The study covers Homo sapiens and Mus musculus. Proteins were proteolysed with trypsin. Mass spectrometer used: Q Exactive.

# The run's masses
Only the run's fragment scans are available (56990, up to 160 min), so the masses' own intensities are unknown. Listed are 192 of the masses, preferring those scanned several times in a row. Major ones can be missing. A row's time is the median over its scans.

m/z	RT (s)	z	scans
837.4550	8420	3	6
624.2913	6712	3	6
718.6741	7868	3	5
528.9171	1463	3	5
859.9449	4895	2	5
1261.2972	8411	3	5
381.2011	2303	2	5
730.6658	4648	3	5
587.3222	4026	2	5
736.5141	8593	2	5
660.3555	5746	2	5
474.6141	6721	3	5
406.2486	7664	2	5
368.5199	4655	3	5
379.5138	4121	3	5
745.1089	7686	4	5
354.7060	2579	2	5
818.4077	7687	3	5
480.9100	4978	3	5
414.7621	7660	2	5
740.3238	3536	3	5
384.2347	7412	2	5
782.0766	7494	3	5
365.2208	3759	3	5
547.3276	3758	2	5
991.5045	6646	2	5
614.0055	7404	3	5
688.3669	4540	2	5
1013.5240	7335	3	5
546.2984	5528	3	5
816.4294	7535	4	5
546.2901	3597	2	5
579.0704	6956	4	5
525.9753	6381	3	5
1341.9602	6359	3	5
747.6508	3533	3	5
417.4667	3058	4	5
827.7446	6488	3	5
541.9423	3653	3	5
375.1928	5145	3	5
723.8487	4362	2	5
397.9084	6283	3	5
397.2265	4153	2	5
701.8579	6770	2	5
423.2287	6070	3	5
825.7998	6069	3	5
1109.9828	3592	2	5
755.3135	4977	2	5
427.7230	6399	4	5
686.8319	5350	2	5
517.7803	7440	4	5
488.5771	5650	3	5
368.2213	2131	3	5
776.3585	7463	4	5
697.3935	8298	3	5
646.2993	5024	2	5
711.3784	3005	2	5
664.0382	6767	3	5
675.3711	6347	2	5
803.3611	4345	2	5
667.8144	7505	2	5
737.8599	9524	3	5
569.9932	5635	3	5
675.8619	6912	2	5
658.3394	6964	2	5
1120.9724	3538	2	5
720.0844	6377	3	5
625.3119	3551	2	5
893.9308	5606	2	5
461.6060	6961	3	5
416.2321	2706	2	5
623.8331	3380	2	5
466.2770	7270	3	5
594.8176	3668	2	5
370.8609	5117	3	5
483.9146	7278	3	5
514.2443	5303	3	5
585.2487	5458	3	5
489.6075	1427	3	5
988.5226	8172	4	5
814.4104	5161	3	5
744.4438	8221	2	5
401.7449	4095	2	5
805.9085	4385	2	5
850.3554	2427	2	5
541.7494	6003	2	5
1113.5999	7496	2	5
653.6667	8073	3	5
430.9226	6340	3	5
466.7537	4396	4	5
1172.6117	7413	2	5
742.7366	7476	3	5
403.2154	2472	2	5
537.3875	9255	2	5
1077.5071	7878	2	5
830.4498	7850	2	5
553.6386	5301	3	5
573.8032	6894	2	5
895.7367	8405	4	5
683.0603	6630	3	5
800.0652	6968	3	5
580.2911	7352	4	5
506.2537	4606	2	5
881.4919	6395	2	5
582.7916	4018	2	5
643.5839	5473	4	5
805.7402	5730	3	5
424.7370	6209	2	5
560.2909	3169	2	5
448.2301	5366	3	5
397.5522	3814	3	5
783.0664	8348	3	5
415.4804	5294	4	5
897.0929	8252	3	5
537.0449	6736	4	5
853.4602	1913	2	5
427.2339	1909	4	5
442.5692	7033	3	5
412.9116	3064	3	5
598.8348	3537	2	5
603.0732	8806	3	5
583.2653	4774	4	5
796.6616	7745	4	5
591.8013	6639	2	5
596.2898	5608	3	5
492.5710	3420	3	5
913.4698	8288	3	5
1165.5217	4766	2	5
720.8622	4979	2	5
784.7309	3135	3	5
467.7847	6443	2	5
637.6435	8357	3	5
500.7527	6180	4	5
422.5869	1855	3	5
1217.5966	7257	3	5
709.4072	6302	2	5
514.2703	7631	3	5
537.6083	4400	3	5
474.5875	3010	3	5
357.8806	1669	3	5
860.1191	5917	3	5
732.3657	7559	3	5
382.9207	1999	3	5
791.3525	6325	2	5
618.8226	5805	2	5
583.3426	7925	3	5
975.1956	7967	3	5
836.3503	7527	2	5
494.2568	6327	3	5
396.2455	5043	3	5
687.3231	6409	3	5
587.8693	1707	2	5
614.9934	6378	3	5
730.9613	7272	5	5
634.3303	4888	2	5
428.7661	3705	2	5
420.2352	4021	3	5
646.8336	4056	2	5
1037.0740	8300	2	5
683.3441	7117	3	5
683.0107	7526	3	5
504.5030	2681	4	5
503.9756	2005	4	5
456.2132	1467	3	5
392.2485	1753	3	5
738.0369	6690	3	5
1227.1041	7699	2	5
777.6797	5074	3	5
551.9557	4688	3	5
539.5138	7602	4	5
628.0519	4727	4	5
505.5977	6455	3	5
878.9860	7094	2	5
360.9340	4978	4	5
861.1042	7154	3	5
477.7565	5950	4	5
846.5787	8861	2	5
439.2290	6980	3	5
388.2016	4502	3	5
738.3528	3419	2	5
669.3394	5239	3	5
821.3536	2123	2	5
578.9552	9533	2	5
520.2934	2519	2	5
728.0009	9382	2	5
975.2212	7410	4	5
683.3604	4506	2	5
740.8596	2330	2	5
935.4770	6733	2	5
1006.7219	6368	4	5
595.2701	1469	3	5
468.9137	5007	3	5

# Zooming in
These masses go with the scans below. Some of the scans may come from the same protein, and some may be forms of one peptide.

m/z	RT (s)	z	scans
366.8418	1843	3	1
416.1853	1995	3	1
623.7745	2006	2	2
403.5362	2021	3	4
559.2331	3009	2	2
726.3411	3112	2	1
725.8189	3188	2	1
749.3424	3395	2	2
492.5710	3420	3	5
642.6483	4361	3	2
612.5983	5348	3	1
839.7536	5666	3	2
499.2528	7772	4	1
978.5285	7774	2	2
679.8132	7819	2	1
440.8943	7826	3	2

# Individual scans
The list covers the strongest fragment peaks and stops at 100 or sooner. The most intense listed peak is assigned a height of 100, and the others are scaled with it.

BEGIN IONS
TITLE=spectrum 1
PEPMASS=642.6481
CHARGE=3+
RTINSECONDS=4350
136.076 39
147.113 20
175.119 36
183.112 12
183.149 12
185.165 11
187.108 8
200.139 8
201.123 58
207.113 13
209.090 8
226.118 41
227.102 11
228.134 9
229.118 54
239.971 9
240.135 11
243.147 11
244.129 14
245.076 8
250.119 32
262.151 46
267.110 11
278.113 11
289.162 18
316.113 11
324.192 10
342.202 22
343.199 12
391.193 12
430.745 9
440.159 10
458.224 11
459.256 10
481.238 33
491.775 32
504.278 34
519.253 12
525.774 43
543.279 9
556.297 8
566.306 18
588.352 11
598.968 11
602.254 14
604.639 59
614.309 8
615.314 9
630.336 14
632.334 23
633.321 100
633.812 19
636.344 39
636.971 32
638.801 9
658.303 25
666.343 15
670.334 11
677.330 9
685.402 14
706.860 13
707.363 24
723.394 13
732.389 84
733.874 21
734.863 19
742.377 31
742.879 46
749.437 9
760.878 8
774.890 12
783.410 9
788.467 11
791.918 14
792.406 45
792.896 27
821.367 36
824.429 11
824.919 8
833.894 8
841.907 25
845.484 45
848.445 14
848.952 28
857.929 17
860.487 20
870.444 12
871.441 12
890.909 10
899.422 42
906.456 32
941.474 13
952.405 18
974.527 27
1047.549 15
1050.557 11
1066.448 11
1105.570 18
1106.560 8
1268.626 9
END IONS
Peak assignments: 175.119 y1 | 262.151 y2 | 391.193 y3 | 504.278 y4 | 633.321 y5 | 732.389 y6 | 860.487 y7 | 430.745 y7++ | 974.527 y8 | 1105.570 y9 | 1268.626 y10 | 670.334 y11++ | 734.863 y12++ | 841.907 y14++ | 899.422 y15++ | 244.129 b2 | 343.199 b3 | 458.224 b4 | 658.303 b6 | 821.367 b7 | 952.405 b8 | 1066.448 b9 | 615.314 y5-H2O | 890.909 y15-NH3++ | 226.118 b2-H2O | 227.102 b2-NH3 | 638.801 b11-NH3++ | 636.971 p-NH3+++ | 316.113 int(DEA) | 324.192 int(VEL-H2O) | 342.202 int(VEL) | 136.076 imm(Y)
Putative IDs: {"KDVDEAYMNKVELESR": "99%"}

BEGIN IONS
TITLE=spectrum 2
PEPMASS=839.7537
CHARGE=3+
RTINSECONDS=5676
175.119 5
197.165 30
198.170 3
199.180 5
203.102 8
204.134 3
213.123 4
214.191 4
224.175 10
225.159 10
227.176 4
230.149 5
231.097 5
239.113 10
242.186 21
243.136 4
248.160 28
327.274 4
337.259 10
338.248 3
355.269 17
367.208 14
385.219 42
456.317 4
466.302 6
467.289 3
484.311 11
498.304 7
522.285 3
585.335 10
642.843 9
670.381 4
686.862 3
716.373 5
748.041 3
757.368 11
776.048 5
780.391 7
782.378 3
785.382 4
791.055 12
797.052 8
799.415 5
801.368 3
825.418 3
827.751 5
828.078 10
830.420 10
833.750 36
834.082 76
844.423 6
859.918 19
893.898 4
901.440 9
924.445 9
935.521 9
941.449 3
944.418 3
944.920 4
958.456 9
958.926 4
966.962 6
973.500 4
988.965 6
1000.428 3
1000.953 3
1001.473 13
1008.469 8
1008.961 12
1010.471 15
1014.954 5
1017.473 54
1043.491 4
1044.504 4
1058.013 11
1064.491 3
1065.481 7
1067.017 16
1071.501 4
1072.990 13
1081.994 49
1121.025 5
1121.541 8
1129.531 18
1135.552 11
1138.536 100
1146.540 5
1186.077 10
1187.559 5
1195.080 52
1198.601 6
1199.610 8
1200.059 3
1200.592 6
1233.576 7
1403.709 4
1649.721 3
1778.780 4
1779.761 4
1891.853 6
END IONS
Peak assignments: 248.160 y2 | 385.219 y3 | 498.304 y4 | 585.335 y5 | 716.373 y6 | 830.420 y7 | 1146.540 y10 | 1233.576 y11 | 859.918 y15++ | 924.445 y16++ | 988.965 y17++ | 1017.473 y18++ | 1081.994 y19++ | 1138.536 y20++ | 1195.080 y21++ | 797.052 y21+++ | 242.186 b2 | 355.269 b3 | 484.311 b4 | 670.381 b6 | 799.415 b7 | 642.843 b11++ | 780.391 b14++ | 844.423 b15++ | 901.440 b16++ | 966.962 b17++ | 1010.471 b18++ | 1067.017 b19++ | 1135.552 b20++ | 1186.077 b21++ | 230.149 y2-H2O | 367.208 y3-H2O | 941.449 y8-NH3 | 1071.501 y9-H2O | 1008.469 y18-H2O++ | 1008.961 y18-NH3++ | 1072.990 y19-H2O++ | 224.175 b2-H2O | 225.159 b2-NH3 | 337.259 b3-H2O | 338.248 b3-NH3 | 466.302 b4-H2O | 467.289 b4-NH3 | 958.456 b17-NH3++ | 1001.473 b18-H2O++ | 1058.013 b19-H2O++ | 214.191 a2 | 327.274 a3 | 456.317 a4 | 833.750 p-H2O+++ | 834.082 p-NH3+++ | 199.180 int(LL-CO) | 227.176 int(LL) | 239.113 int(HT)
Putative IDs: {"KLLEGEESRLESGMQNMSIHTK": "99%"}

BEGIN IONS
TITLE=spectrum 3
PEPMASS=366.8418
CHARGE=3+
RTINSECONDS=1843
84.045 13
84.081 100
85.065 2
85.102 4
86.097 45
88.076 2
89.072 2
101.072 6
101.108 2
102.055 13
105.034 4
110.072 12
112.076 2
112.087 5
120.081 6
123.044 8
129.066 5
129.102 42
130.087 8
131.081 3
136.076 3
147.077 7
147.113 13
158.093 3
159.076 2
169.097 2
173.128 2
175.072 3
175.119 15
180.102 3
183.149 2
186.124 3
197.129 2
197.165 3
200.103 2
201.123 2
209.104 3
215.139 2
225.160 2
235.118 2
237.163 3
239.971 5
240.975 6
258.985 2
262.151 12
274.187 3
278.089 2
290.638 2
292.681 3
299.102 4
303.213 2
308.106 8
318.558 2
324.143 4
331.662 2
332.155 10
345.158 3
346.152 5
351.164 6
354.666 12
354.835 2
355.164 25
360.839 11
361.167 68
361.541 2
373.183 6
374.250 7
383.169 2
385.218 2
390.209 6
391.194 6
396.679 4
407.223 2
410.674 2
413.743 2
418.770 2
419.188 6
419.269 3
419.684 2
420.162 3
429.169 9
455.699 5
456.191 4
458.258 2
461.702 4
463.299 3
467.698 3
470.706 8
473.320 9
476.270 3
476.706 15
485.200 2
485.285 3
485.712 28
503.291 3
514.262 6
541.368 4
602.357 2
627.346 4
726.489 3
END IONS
Compared with scan 2, this peptide measures about 1418.74 Da lighter. Shifted by that mass, divided by the ion's charge: that scan's y18++ to 308.106 (y5++ here), y20++ to 429.169 (y7++ here), y21++ to 485.712 (y8++ here), y21+++ to 324.143 (y8+++ here).
Peak assignments: 175.119 y1 | 262.151 y2 | 391.194 y3 | 308.106 y5++ | 429.169 y7++ | 485.712 y8++ | 324.143 y8+++ | 354.666 b6++ | 419.188 b7++ | 158.093 y1-NH3 | 373.183 y3-H2O | 299.102 y5-H2O++ | 420.162 y7-H2O++ | 476.706 y8-H2O++ | 225.160 b2-NH3 | 346.152 b6-NH3++ | 410.674 b7-NH3++ | 101.108 a1 | 360.839 p-H2O+++ | 361.167 p-NH3+++ | 84.045 imm(E-H2O) | 84.081 imm(K-NH3) | 86.097 imm(L/I) | 102.055 imm(E) | 112.087 imm(R-NH3)
Putative IDs: {"KLLEGEESR and a calcium ion in place of two protons (+37.947 Da), position not fixed by the fragments": "90%"}

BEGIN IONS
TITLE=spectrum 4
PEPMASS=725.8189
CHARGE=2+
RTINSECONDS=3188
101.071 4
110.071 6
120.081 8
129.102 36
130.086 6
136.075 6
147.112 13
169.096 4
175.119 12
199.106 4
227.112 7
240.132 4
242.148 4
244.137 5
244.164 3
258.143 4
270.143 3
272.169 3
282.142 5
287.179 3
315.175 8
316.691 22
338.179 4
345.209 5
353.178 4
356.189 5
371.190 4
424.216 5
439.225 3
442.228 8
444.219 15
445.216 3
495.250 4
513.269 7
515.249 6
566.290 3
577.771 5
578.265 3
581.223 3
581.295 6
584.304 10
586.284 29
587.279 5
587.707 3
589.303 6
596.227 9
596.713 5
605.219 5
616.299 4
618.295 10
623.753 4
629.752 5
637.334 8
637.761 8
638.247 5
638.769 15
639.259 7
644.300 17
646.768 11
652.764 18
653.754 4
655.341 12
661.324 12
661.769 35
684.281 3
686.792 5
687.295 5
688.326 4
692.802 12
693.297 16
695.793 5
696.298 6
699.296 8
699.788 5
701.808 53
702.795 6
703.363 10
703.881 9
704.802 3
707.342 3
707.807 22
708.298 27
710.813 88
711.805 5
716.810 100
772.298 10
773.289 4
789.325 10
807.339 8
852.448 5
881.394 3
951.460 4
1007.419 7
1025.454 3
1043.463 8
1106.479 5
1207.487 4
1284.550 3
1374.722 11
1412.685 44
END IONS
Peak assignments: no ion series assigned
Putative IDs: unknown

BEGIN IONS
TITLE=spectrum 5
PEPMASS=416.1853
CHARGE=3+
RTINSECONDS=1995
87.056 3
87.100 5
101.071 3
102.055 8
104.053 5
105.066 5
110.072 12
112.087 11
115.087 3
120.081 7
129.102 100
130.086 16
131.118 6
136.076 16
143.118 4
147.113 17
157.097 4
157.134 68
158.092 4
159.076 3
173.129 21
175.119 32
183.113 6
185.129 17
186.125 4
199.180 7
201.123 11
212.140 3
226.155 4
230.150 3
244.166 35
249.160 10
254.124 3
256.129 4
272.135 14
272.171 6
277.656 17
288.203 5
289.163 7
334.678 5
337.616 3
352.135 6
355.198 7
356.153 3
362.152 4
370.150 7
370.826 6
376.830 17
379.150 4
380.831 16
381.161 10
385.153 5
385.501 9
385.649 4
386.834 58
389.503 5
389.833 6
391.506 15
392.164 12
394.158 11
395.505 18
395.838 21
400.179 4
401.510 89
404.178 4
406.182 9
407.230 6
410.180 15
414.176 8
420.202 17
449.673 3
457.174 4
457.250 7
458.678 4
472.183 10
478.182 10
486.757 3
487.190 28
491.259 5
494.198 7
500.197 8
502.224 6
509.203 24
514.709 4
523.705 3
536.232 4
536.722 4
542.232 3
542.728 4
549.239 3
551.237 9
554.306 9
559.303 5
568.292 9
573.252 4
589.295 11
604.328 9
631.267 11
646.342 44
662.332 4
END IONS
Peak assignments: 175.119 y1 | 289.163 y2 | 420.202 y3 | 337.616 y5++ | 394.158 y6++ | 458.678 y7++ | 509.203 y8++ | 573.252 y9++ | 230.150 b2 | 414.176 b7++ | 536.722 b9++ | 158.092 y1-NH3 | 272.135 y2-NH3 | 385.153 y6-H2O++ | 385.649 y6-NH3++ | 449.673 y7-H2O++ | 500.197 y8-H2O++ | 212.140 b2-H2O | 157.097 b3-H2O++ | 410.180 p-H2O+++ | 87.056 imm(N) | 102.055 imm(E) | 104.053 imm(M) | 112.087 imm(R-NH3)
Putative IDs: {"TKTEISEMNR and a calcium ion in place of two protons (+37.947 Da), position not fixed by the fragments": "90%"}

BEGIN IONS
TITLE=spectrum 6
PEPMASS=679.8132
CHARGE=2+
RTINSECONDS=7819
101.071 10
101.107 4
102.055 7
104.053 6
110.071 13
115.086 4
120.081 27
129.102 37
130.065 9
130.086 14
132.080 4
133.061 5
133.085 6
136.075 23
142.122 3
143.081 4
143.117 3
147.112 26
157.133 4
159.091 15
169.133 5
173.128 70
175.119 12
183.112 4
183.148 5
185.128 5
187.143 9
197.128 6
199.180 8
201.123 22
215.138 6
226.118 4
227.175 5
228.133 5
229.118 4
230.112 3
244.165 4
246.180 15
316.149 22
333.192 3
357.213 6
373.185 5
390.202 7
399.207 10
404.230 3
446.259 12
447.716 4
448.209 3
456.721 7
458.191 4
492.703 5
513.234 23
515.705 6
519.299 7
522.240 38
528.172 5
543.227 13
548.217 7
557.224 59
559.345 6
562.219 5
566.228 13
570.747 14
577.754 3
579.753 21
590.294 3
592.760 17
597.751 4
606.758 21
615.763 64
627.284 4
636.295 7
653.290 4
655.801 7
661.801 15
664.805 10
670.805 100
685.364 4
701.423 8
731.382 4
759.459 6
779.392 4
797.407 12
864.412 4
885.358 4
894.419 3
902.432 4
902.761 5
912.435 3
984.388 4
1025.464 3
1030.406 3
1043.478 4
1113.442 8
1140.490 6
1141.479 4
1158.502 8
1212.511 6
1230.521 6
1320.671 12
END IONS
Peak assignments: no ion series assigned
Putative IDs: unknown

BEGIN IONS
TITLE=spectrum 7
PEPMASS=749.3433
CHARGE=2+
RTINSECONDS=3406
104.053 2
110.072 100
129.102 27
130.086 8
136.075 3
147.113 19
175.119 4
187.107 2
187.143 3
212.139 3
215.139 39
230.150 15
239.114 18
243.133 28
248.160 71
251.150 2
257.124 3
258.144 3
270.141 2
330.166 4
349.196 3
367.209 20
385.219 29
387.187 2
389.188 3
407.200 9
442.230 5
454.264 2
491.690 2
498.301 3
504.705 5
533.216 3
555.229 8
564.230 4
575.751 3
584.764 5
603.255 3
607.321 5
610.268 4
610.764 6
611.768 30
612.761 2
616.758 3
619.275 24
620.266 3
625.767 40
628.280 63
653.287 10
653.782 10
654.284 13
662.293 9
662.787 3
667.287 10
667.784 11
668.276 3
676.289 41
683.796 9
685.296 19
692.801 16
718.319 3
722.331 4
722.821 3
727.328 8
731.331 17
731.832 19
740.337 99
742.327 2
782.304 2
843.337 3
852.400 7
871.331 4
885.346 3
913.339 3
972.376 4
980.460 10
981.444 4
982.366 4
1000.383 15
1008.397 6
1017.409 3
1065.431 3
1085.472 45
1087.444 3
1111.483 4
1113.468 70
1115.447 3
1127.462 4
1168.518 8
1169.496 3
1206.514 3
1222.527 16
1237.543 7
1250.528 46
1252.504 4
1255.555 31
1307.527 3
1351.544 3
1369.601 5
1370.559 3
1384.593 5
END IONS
Peak assignments: no ion series assigned
Putative IDs: none found

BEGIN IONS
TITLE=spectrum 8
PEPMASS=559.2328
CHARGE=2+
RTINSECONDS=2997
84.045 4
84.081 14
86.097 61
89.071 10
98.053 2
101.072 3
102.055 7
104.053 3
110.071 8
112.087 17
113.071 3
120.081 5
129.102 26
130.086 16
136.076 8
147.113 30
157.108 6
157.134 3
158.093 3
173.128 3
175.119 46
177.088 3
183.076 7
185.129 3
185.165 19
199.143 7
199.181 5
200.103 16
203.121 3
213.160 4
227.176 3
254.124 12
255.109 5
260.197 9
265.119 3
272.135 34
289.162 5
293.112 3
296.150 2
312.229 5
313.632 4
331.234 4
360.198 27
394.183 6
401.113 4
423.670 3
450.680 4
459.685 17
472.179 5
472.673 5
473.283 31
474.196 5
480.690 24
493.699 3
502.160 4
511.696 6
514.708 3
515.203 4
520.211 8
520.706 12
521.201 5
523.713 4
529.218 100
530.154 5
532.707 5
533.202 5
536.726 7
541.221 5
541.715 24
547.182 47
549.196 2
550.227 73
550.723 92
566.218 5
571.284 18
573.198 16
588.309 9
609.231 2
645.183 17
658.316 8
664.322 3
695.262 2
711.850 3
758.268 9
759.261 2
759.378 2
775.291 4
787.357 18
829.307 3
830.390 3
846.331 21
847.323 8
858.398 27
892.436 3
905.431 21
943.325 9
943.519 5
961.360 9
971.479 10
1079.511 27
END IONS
Peak assignments: 175.119 y1 | 289.162 y2 | 360.198 y3 | 473.283 y4 | 588.309 y5 | 459.685 y7++ | 523.713 y8++ | 200.103 b2 | 530.154 b4 | 645.183 b5 | 758.268 b6 | 829.307 b7 | 157.108 y1-H2O | 158.093 y1-NH3 | 272.135 y2-NH3 | 571.284 y5-NH3 | 450.680 y7-H2O++ | 514.708 y8-H2O++ | 515.203 y8-NH3++ | 183.076 b2-NH3 | 502.160 a4 | 550.227 p-H2O++ | 550.723 p-NH3++ | 84.045 imm(Q-NH3) | 86.097 imm(L/I) | 101.072 imm(Q) | 112.087 imm(R-NH3) | 136.076 imm(Y)
Putative IDs: {"AQYEDIANR and a calcium ion in place of two protons (+37.947 Da), position not fixed by the fragments": "90%"}

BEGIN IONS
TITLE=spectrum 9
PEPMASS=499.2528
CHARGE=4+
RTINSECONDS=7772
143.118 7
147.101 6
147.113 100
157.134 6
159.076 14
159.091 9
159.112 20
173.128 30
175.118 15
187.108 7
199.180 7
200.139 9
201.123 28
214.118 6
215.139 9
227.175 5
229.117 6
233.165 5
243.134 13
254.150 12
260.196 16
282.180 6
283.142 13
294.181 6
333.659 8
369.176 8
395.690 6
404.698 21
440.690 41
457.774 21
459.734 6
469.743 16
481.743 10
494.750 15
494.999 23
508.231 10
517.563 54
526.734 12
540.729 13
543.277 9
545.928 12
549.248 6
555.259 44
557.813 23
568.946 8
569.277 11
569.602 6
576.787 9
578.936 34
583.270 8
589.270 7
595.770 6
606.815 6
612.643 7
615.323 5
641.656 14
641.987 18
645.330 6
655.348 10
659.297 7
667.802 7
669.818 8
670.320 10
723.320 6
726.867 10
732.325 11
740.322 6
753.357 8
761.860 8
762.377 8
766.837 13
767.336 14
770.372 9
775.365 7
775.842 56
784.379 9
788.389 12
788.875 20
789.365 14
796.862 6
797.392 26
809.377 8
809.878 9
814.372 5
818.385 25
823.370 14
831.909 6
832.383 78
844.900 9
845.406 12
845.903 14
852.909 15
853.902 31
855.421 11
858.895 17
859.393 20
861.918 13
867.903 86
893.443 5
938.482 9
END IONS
Peak assignments: 147.113 y1 | 260.196 y2 | 457.774 y8++ | 557.813 y10++ | 669.818 y12++ | 797.392 y15++ | 861.918 y16++ | 612.643 y17+++ | 459.734 y17++++ | 641.656 y18+++ | 159.076 b2 | 543.277 b6 | 775.842 b15++ | 832.383 b16++ | 867.903 b17++ | 788.389 y15-H2O++ | 852.909 y16-H2O++ | 254.150 b3-H2O | 766.837 b15-H2O++ | 823.370 b16-H2O++ | 858.895 b17-H2O++ | 859.393 b17-NH3++ | 494.750 p-H2O++++ | 494.999 p-NH3++++ | 173.128 int(SL-CO) | 201.123 int(SL) | 215.139 int(LE-CO) | 243.134 int(LE) | 641.987 y18+++ 13C | 670.320 y12++ 13C | 767.336 b15-H2O++ 13C
Putative IDs: {"ASLEAAIADAEQRGELAIK plus a calcium ion in place of two protons (+37.947 Da), site not determined": "90%"}

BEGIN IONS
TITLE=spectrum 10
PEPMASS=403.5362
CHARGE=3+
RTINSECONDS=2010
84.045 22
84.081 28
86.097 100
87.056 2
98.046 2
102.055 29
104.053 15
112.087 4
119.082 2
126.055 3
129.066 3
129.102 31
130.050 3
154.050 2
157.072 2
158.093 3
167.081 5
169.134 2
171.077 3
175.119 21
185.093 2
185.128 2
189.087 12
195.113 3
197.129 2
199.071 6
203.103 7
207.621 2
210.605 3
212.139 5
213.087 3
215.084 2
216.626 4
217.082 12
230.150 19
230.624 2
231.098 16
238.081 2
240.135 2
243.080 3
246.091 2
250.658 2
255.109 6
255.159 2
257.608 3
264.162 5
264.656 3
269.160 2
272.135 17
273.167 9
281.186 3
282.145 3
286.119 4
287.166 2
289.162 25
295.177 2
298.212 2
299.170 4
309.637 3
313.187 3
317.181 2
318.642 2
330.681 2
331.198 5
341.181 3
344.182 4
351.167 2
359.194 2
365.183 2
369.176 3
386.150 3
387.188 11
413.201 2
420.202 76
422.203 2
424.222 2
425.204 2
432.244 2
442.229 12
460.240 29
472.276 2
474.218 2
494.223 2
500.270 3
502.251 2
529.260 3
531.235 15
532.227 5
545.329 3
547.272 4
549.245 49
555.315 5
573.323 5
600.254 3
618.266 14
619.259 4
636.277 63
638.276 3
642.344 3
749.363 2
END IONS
Compared with scan 5, the neutral mass is about 37.95 Da lighter. Shared peaks include that scan's b2, y1, y2 and y3. Shifted by that mass, divided by the ion's charge: that scan's y5++ to 318.642.
Peak assignments: 175.119 y1 | 289.162 y2 | 420.202 y3 | 210.605 y3++ | 549.245 y4 | 636.277 y5 | 318.642 y5++ | 749.363 y6 | 230.150 b2 | 331.198 b3 | 460.240 b4 | 230.624 b4++ | 573.323 b5 | 287.166 b5++ | 330.681 b6++ | 158.093 y1-NH3 | 272.135 y2-NH3 | 531.235 y4-H2O | 618.266 y5-H2O | 309.637 y5-H2O++ | 212.139 b2-H2O | 313.187 b3-H2O | 442.229 b4-H2O | 555.315 b5-H2O | 642.344 b6-H2O | 432.244 a4 | 545.329 a5 | 189.087 int(SE-CO) | 199.071 int(SE-H2O) | 203.103 int(TE-CO) | 213.087 int(TE-H2O) | 217.082 int(SE) | 231.098 int(TE) | 246.091 int(MN) | 341.181 int(KTE-H2O) | 344.182 int(TEI) | 359.194 int(KTE) | 472.276 int(KTEI) | 84.045 imm(E-H2O) | 84.081 imm(K-NH3) | 86.097 imm(L/I) | 87.056 imm(N) | 102.055 imm(E) | 104.053 imm(M) | 112.087 imm(R-NH3)
Putative IDs: {"TKTEISEMNR": "99%"}

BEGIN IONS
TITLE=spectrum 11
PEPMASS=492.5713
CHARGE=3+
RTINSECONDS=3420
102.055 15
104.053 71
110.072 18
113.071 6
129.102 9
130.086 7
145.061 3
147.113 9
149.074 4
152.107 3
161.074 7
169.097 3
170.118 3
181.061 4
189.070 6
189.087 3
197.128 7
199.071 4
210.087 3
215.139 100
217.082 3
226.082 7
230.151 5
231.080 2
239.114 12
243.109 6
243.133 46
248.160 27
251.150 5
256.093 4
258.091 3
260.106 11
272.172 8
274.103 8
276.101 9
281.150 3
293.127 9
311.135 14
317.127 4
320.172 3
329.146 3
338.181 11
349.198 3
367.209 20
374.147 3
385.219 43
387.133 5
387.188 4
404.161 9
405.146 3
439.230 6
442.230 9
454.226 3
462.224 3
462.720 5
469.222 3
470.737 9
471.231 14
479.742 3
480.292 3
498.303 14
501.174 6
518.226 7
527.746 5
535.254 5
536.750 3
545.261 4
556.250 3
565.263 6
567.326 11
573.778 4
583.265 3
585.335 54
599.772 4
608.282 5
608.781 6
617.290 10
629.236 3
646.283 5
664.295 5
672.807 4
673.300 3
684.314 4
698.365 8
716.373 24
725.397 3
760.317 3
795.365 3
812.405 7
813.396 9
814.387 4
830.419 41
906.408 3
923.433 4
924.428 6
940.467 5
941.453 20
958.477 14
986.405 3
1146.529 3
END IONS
Compared with scan 2, the neutral mass is about 1041.55 Da lighter. Recurring here: scan 2's y2, y3, y4, y5, y6, y7 and y10.
Peak assignments: 147.113 y1 | 248.160 y2 | 385.219 y3 | 498.303 y4 | 585.335 y5 | 716.373 y6 | 830.419 y7 | 958.477 y8 | 479.742 y8++ | 545.261 y9++ | 1146.529 y10 | 573.778 y10++ | 617.290 y11++ | 243.133 b2 | 387.188 b4 | 518.226 b5 | 646.283 b6 | 129.102 y1-H2O | 130.086 y1-NH3 | 230.151 y2-H2O | 367.209 y3-H2O | 480.292 y4-H2O | 567.326 y5-H2O | 698.365 y6-H2O | 812.405 y7-H2O | 813.396 y7-NH3 | 940.467 y8-H2O | 941.453 y8-NH3 | 470.737 y8-H2O++ | 471.231 y8-NH3++ | 536.750 y9-NH3++ | 565.263 y10-NH3++ | 608.282 y11-H2O++ | 608.781 y11-NH3++ | 672.807 y12-H2O++ | 673.300 y12-NH3++ | 215.139 a2 | 145.061 int(SG) | 161.074 int(GM-CO) | 189.070 int(GM) | 189.087 int(ES-CO) | 199.071 int(ES-H2O) | 217.082 int(ES) | 239.114 int(HT) | 243.109 int(QN) | 251.150 int(IH) | 256.093 int(ESG-H2O) | 258.091 int(SGM-H2O) | 260.106 int(MQ) | 274.103 int(ESG) | 276.101 int(SGM) | 317.127 int(GMQ) | 320.172 int(SIH-H2O) | 338.181 int(SIH) | 374.147 int(MQN) | 404.161 int(SGMQ) | 405.146 int(ESGM) | 439.230 int(SIHT) | 469.222 int(MSIH) | 102.055 imm(E) | 104.053 imm(M) | 110.072 imm(H)
Putative IDs: {"LESGMQNMSIHTK": "99%"}

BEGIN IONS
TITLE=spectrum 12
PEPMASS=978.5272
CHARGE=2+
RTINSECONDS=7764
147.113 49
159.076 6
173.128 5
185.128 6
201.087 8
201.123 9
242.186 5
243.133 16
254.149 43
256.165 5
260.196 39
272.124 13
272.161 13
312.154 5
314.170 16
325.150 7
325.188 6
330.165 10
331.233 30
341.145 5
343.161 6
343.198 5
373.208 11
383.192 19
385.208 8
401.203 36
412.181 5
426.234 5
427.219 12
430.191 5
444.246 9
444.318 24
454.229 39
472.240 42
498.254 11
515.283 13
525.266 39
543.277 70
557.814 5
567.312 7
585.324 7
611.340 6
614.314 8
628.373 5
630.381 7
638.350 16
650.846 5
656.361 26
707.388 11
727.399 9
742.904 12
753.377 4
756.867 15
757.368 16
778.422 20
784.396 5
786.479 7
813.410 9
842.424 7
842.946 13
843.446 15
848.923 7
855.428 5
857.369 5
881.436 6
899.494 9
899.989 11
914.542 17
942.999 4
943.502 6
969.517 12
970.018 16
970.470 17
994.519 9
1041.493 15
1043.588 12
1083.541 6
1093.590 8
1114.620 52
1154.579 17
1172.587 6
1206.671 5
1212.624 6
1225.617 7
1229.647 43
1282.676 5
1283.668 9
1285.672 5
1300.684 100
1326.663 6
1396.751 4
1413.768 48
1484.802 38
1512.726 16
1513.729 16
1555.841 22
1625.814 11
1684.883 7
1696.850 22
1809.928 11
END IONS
Relative to scan 9, the neutral mass is about 37.94 Da lighter. The peaks in common include scan 9's b2, b6, y1, y2 and y10++. Moved by the same mass, divided by the ion's charge: that scan's b15++ to 756.867, b16++ to 813.410, b17++ to 848.923, y12++ to 650.846, y15++ to 778.422.
Peak assignments: 147.113 y1 | 260.196 y2 | 331.233 y3 | 444.318 y4 | 630.381 y6 | 786.479 y7 | 914.542 y8 | 1043.588 y9 | 1114.620 y10 | 557.814 y10++ | 1229.647 y11 | 1300.684 y12 | 650.846 y12++ | 1413.768 y13 | 707.388 y13++ | 1484.802 y14 | 742.904 y14++ | 1555.841 y15 | 778.422 y15++ | 1684.883 y16 | 842.946 y16++ | 899.494 y17++ | 942.999 y18++ | 159.076 b2 | 272.161 b3 | 401.203 b4 | 472.240 b5 | 543.277 b6 | 656.361 b7 | 727.399 b8 | 842.424 b9 | 1326.663 b13 | 1512.726 b15 | 756.867 b15++ | 1625.814 b16 | 813.410 b16++ | 1696.850 b17 | 848.923 b17++ | 1809.928 b18 | 242.186 y2-H2O | 1212.624 y11-NH3 | 1282.676 y12-H2O | 1283.668 y12-NH3 | 1396.751 y13-NH3 | 254.149 b3-H2O | 383.192 b4-H2O | 454.229 b5-H2O | 525.266 b6-H2O | 638.350 b7-H2O | 373.208 a4 | 444.246 a5 | 515.283 a6 | 969.517 p-H2O++ | 970.018 p-NH3++ | 173.128 int(SL-CO) | 185.128 int(AI) | 201.087 int(EA) | 201.123 int(SL) | 243.133 int(LE) | 256.165 int(AAI) | 272.124 int(EAA) | 312.154 int(SLE-H2O) | 314.170 int(LEA) | 330.165 int(SLE) | 385.208 int(LEAA) | 757.368 b15++ 13C | 843.446 y16++ 13C | 899.989 y17++ 13C | 943.502 y18++ 13C | 1513.729 b15 13C
Putative IDs: {"ASLEAAIADAEQRGELAIK": "99%"}

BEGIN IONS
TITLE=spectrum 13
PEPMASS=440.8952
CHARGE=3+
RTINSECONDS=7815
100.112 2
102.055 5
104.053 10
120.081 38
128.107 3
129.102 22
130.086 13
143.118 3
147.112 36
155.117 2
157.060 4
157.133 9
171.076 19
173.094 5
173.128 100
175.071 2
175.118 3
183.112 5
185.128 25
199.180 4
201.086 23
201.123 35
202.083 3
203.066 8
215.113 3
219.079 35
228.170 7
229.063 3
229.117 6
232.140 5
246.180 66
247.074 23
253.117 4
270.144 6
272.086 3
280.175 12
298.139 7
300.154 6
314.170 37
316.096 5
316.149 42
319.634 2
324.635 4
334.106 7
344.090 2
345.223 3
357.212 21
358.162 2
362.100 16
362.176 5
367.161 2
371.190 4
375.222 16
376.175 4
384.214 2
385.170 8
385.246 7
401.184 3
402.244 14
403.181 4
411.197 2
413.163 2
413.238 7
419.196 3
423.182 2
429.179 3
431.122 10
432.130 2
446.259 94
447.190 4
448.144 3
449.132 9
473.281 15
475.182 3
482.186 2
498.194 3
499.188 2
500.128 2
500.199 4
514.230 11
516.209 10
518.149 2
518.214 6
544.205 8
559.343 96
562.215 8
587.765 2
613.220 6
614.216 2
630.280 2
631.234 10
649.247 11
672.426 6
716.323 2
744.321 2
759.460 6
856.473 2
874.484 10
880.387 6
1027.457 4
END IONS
Peak assignments: 147.112 y1 | 246.180 y2 | 375.222 y3 | 446.259 y4 | 559.343 y5 | 280.175 y5++ | 672.426 y6 | 759.460 y7 | 874.484 y8 | 201.123 b2 | 316.149 b3 | 447.190 b4 | 562.215 b5 | 649.247 b6 | 129.102 y1-H2O | 130.086 y1-NH3 | 228.170 y2-H2O | 357.212 y3-H2O | 856.473 y8-H2O | 183.112 b2-H2O | 298.139 b3-H2O | 429.179 b4-H2O | 544.205 b5-H2O | 631.234 b6-H2O | 744.321 b7-H2O | 173.128 a2 | 419.196 a4 | 157.133 int(IA-CO) | 175.071 int(DS-CO) | 185.128 int(IA) | 201.086 int(AE) | 203.066 int(DS) | 219.079 int(DM-CO) | 229.117 int(LD) | 247.074 int(DM) | 300.154 int(AEV) | 314.170 int(IAE) | 316.096 int(MDS-H2O) | 334.106 int(MDS) | 362.100 int(DMD) | 385.246 int(SIIA) | 413.238 int(IAEV) | 449.132 int(DMDS) | 475.182 int(LDMD) | 102.055 imm(E) | 104.053 imm(M)
Putative IDs: {"SLDMDSIIAEVK": "99%"}

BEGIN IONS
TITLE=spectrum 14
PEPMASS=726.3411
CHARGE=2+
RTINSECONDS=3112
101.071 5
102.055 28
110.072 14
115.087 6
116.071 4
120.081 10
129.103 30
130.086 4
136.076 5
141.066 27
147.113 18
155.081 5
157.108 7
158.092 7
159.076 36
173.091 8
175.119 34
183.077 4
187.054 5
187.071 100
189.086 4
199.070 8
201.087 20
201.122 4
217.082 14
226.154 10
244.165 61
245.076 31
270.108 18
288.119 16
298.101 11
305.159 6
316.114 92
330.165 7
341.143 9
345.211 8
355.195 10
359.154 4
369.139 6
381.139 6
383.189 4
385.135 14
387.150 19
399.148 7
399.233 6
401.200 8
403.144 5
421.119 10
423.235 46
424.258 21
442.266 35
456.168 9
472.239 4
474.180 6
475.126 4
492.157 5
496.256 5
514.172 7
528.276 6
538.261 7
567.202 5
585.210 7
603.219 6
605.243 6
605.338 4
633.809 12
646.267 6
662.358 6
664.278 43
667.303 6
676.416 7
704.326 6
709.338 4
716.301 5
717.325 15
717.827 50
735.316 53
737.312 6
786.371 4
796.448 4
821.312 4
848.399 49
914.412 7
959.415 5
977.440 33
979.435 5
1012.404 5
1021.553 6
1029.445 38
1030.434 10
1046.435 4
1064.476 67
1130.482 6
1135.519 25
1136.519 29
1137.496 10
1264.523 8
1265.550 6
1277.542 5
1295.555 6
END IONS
Peak assignments: 175.119 y1 | 423.235 y3 | 538.261 y4 | 667.303 y5 | 1295.555 y10 | 399.233 b3 | 528.276 b4 | 914.412 b7 | 1029.445 b8 | 1130.482 b9 | 1277.542 b10 | 157.108 y1-H2O | 158.092 y1-NH3 | 305.159 y2-NH3 | 1012.404 b8-NH3 | 717.325 p-H2O++ | 717.827 p-NH3++ | 101.071 imm(Q) | 102.055 imm(E) | 120.081 imm(F)
Putative IDs: {"RLEEQEEDTFR": "99%"}

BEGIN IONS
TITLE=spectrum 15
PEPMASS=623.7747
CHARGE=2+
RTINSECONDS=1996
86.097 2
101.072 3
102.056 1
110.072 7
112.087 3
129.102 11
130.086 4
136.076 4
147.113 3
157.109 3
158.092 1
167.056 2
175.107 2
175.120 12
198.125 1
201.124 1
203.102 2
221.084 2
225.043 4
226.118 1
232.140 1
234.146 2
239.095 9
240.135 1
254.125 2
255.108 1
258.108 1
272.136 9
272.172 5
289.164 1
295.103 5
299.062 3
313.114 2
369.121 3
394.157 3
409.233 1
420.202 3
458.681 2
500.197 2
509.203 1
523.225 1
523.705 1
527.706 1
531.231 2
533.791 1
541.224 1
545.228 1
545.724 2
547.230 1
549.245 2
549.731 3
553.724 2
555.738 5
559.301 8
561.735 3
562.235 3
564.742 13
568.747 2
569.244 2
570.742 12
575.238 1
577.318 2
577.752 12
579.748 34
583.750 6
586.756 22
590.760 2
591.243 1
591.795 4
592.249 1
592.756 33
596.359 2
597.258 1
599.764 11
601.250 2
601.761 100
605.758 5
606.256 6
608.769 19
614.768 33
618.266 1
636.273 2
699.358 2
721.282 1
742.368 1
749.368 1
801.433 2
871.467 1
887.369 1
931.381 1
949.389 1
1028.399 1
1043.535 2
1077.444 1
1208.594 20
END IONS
The same neutral mass as scan 5, at another charge and at about the same time. A modification may sit on another residue here, which would move the fragments between the two sites. The peaks in common include that scan's y1, y2, y3, y7++ and y8++.
Peak assignments: 175.120 y1 | 289.164 y2 | 420.202 y3 | 549.245 y4 | 636.273 y5 | 749.368 y6 | 458.681 y7++ | 509.203 y8++ | 157.109 y1-H2O | 158.092 y1-NH3 | 272.136 y2-NH3 | 531.231 y4-H2O | 618.266 y5-H2O | 500.197 y8-H2O++ | 564.742 y9-NH3++ | 614.768 p-H2O++ | 86.097 imm(L/I) | 102.056 imm(E) | 112.087 imm(R-NH3)
Putative IDs: {"TKTEISEMNR plus a calcium ion in place of two protons (+37.947 Da), site not determined": "75%", "something else": "25%"}

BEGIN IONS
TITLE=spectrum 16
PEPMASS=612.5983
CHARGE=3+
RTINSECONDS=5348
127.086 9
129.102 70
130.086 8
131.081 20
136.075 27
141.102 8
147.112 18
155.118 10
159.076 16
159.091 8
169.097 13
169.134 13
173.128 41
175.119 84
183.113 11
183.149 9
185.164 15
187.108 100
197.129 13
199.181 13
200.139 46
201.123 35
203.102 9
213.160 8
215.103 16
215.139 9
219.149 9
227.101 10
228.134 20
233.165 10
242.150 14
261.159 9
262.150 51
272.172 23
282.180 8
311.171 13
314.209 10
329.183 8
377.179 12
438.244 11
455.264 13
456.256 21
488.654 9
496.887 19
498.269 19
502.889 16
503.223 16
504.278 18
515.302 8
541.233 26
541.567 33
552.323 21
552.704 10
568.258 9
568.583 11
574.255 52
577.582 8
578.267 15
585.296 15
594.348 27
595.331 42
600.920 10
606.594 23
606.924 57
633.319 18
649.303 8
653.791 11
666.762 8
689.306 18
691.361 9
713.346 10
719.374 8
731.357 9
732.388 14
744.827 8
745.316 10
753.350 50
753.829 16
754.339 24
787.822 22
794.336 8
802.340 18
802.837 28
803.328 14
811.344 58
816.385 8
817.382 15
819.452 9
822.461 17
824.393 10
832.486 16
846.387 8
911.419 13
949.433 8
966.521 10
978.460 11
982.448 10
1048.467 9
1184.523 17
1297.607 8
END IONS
Peak assignments: no ion series assigned
Putative IDs: unknown

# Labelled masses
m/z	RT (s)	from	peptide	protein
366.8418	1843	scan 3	KLLEGEESR + a calcium ion in place of two protons (+37.947 Da) (site open)	KRT8 (or a close relative)
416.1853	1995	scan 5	TKTEISEMNR with a calcium ion in place of two protons (+37.947 Da) (unlocalised)	KRT8 (or a close relative)
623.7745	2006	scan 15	TKTEISEMNR, carrying a calcium ion in place of two protons (+37.947 Da) at an undetermined site (uncertain)	KRT8 (or a close relative), if the peptide is right
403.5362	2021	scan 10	TKTEISEMNR	KRT8 (or a close relative)
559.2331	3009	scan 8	AQYEDIANR and a calcium ion in place of two protons (+37.947 Da), position not fixed by the fragments	KRT8 (or a close relative)
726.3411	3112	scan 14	RLEEQEEDTFR	ATAD2
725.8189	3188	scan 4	unknown	-
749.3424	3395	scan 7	unknown	-
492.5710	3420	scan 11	LESGMQNMSIHTK	KRT8 (or a close relative)
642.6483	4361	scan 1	KDVDEAYMNKVELESR	KRT8 (or a close relative)
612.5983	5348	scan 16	unknown	-
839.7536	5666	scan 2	KLLEGEESRLESGMQNMSIHTK	KRT8 (or a close relative)
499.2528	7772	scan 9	ASLEAAIADAEQRGELAIK, carrying a calcium ion in place of two protons (+37.947 Da) at an undetermined site	KRT8 (or a close relative)
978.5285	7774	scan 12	ASLEAAIADAEQRGELAIK	KRT8 (or a close relative)
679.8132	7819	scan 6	unknown	-
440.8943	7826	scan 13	SLDMDSIIAEVK	KRT8 (or a close relative)

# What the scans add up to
- Scans 1, 2, 3, 5, 8, 9, 10, 11, 12 and 13: 8 peptides of Keratin, type II cytoskeletal 8 (KRT8, P05787). These scans cover residues 198-213, 253-273, 303-312, 329-347 and 393-414 of its 483 residues. 2 of the peptides could also come from a close relative. Scan 15 may belong here too.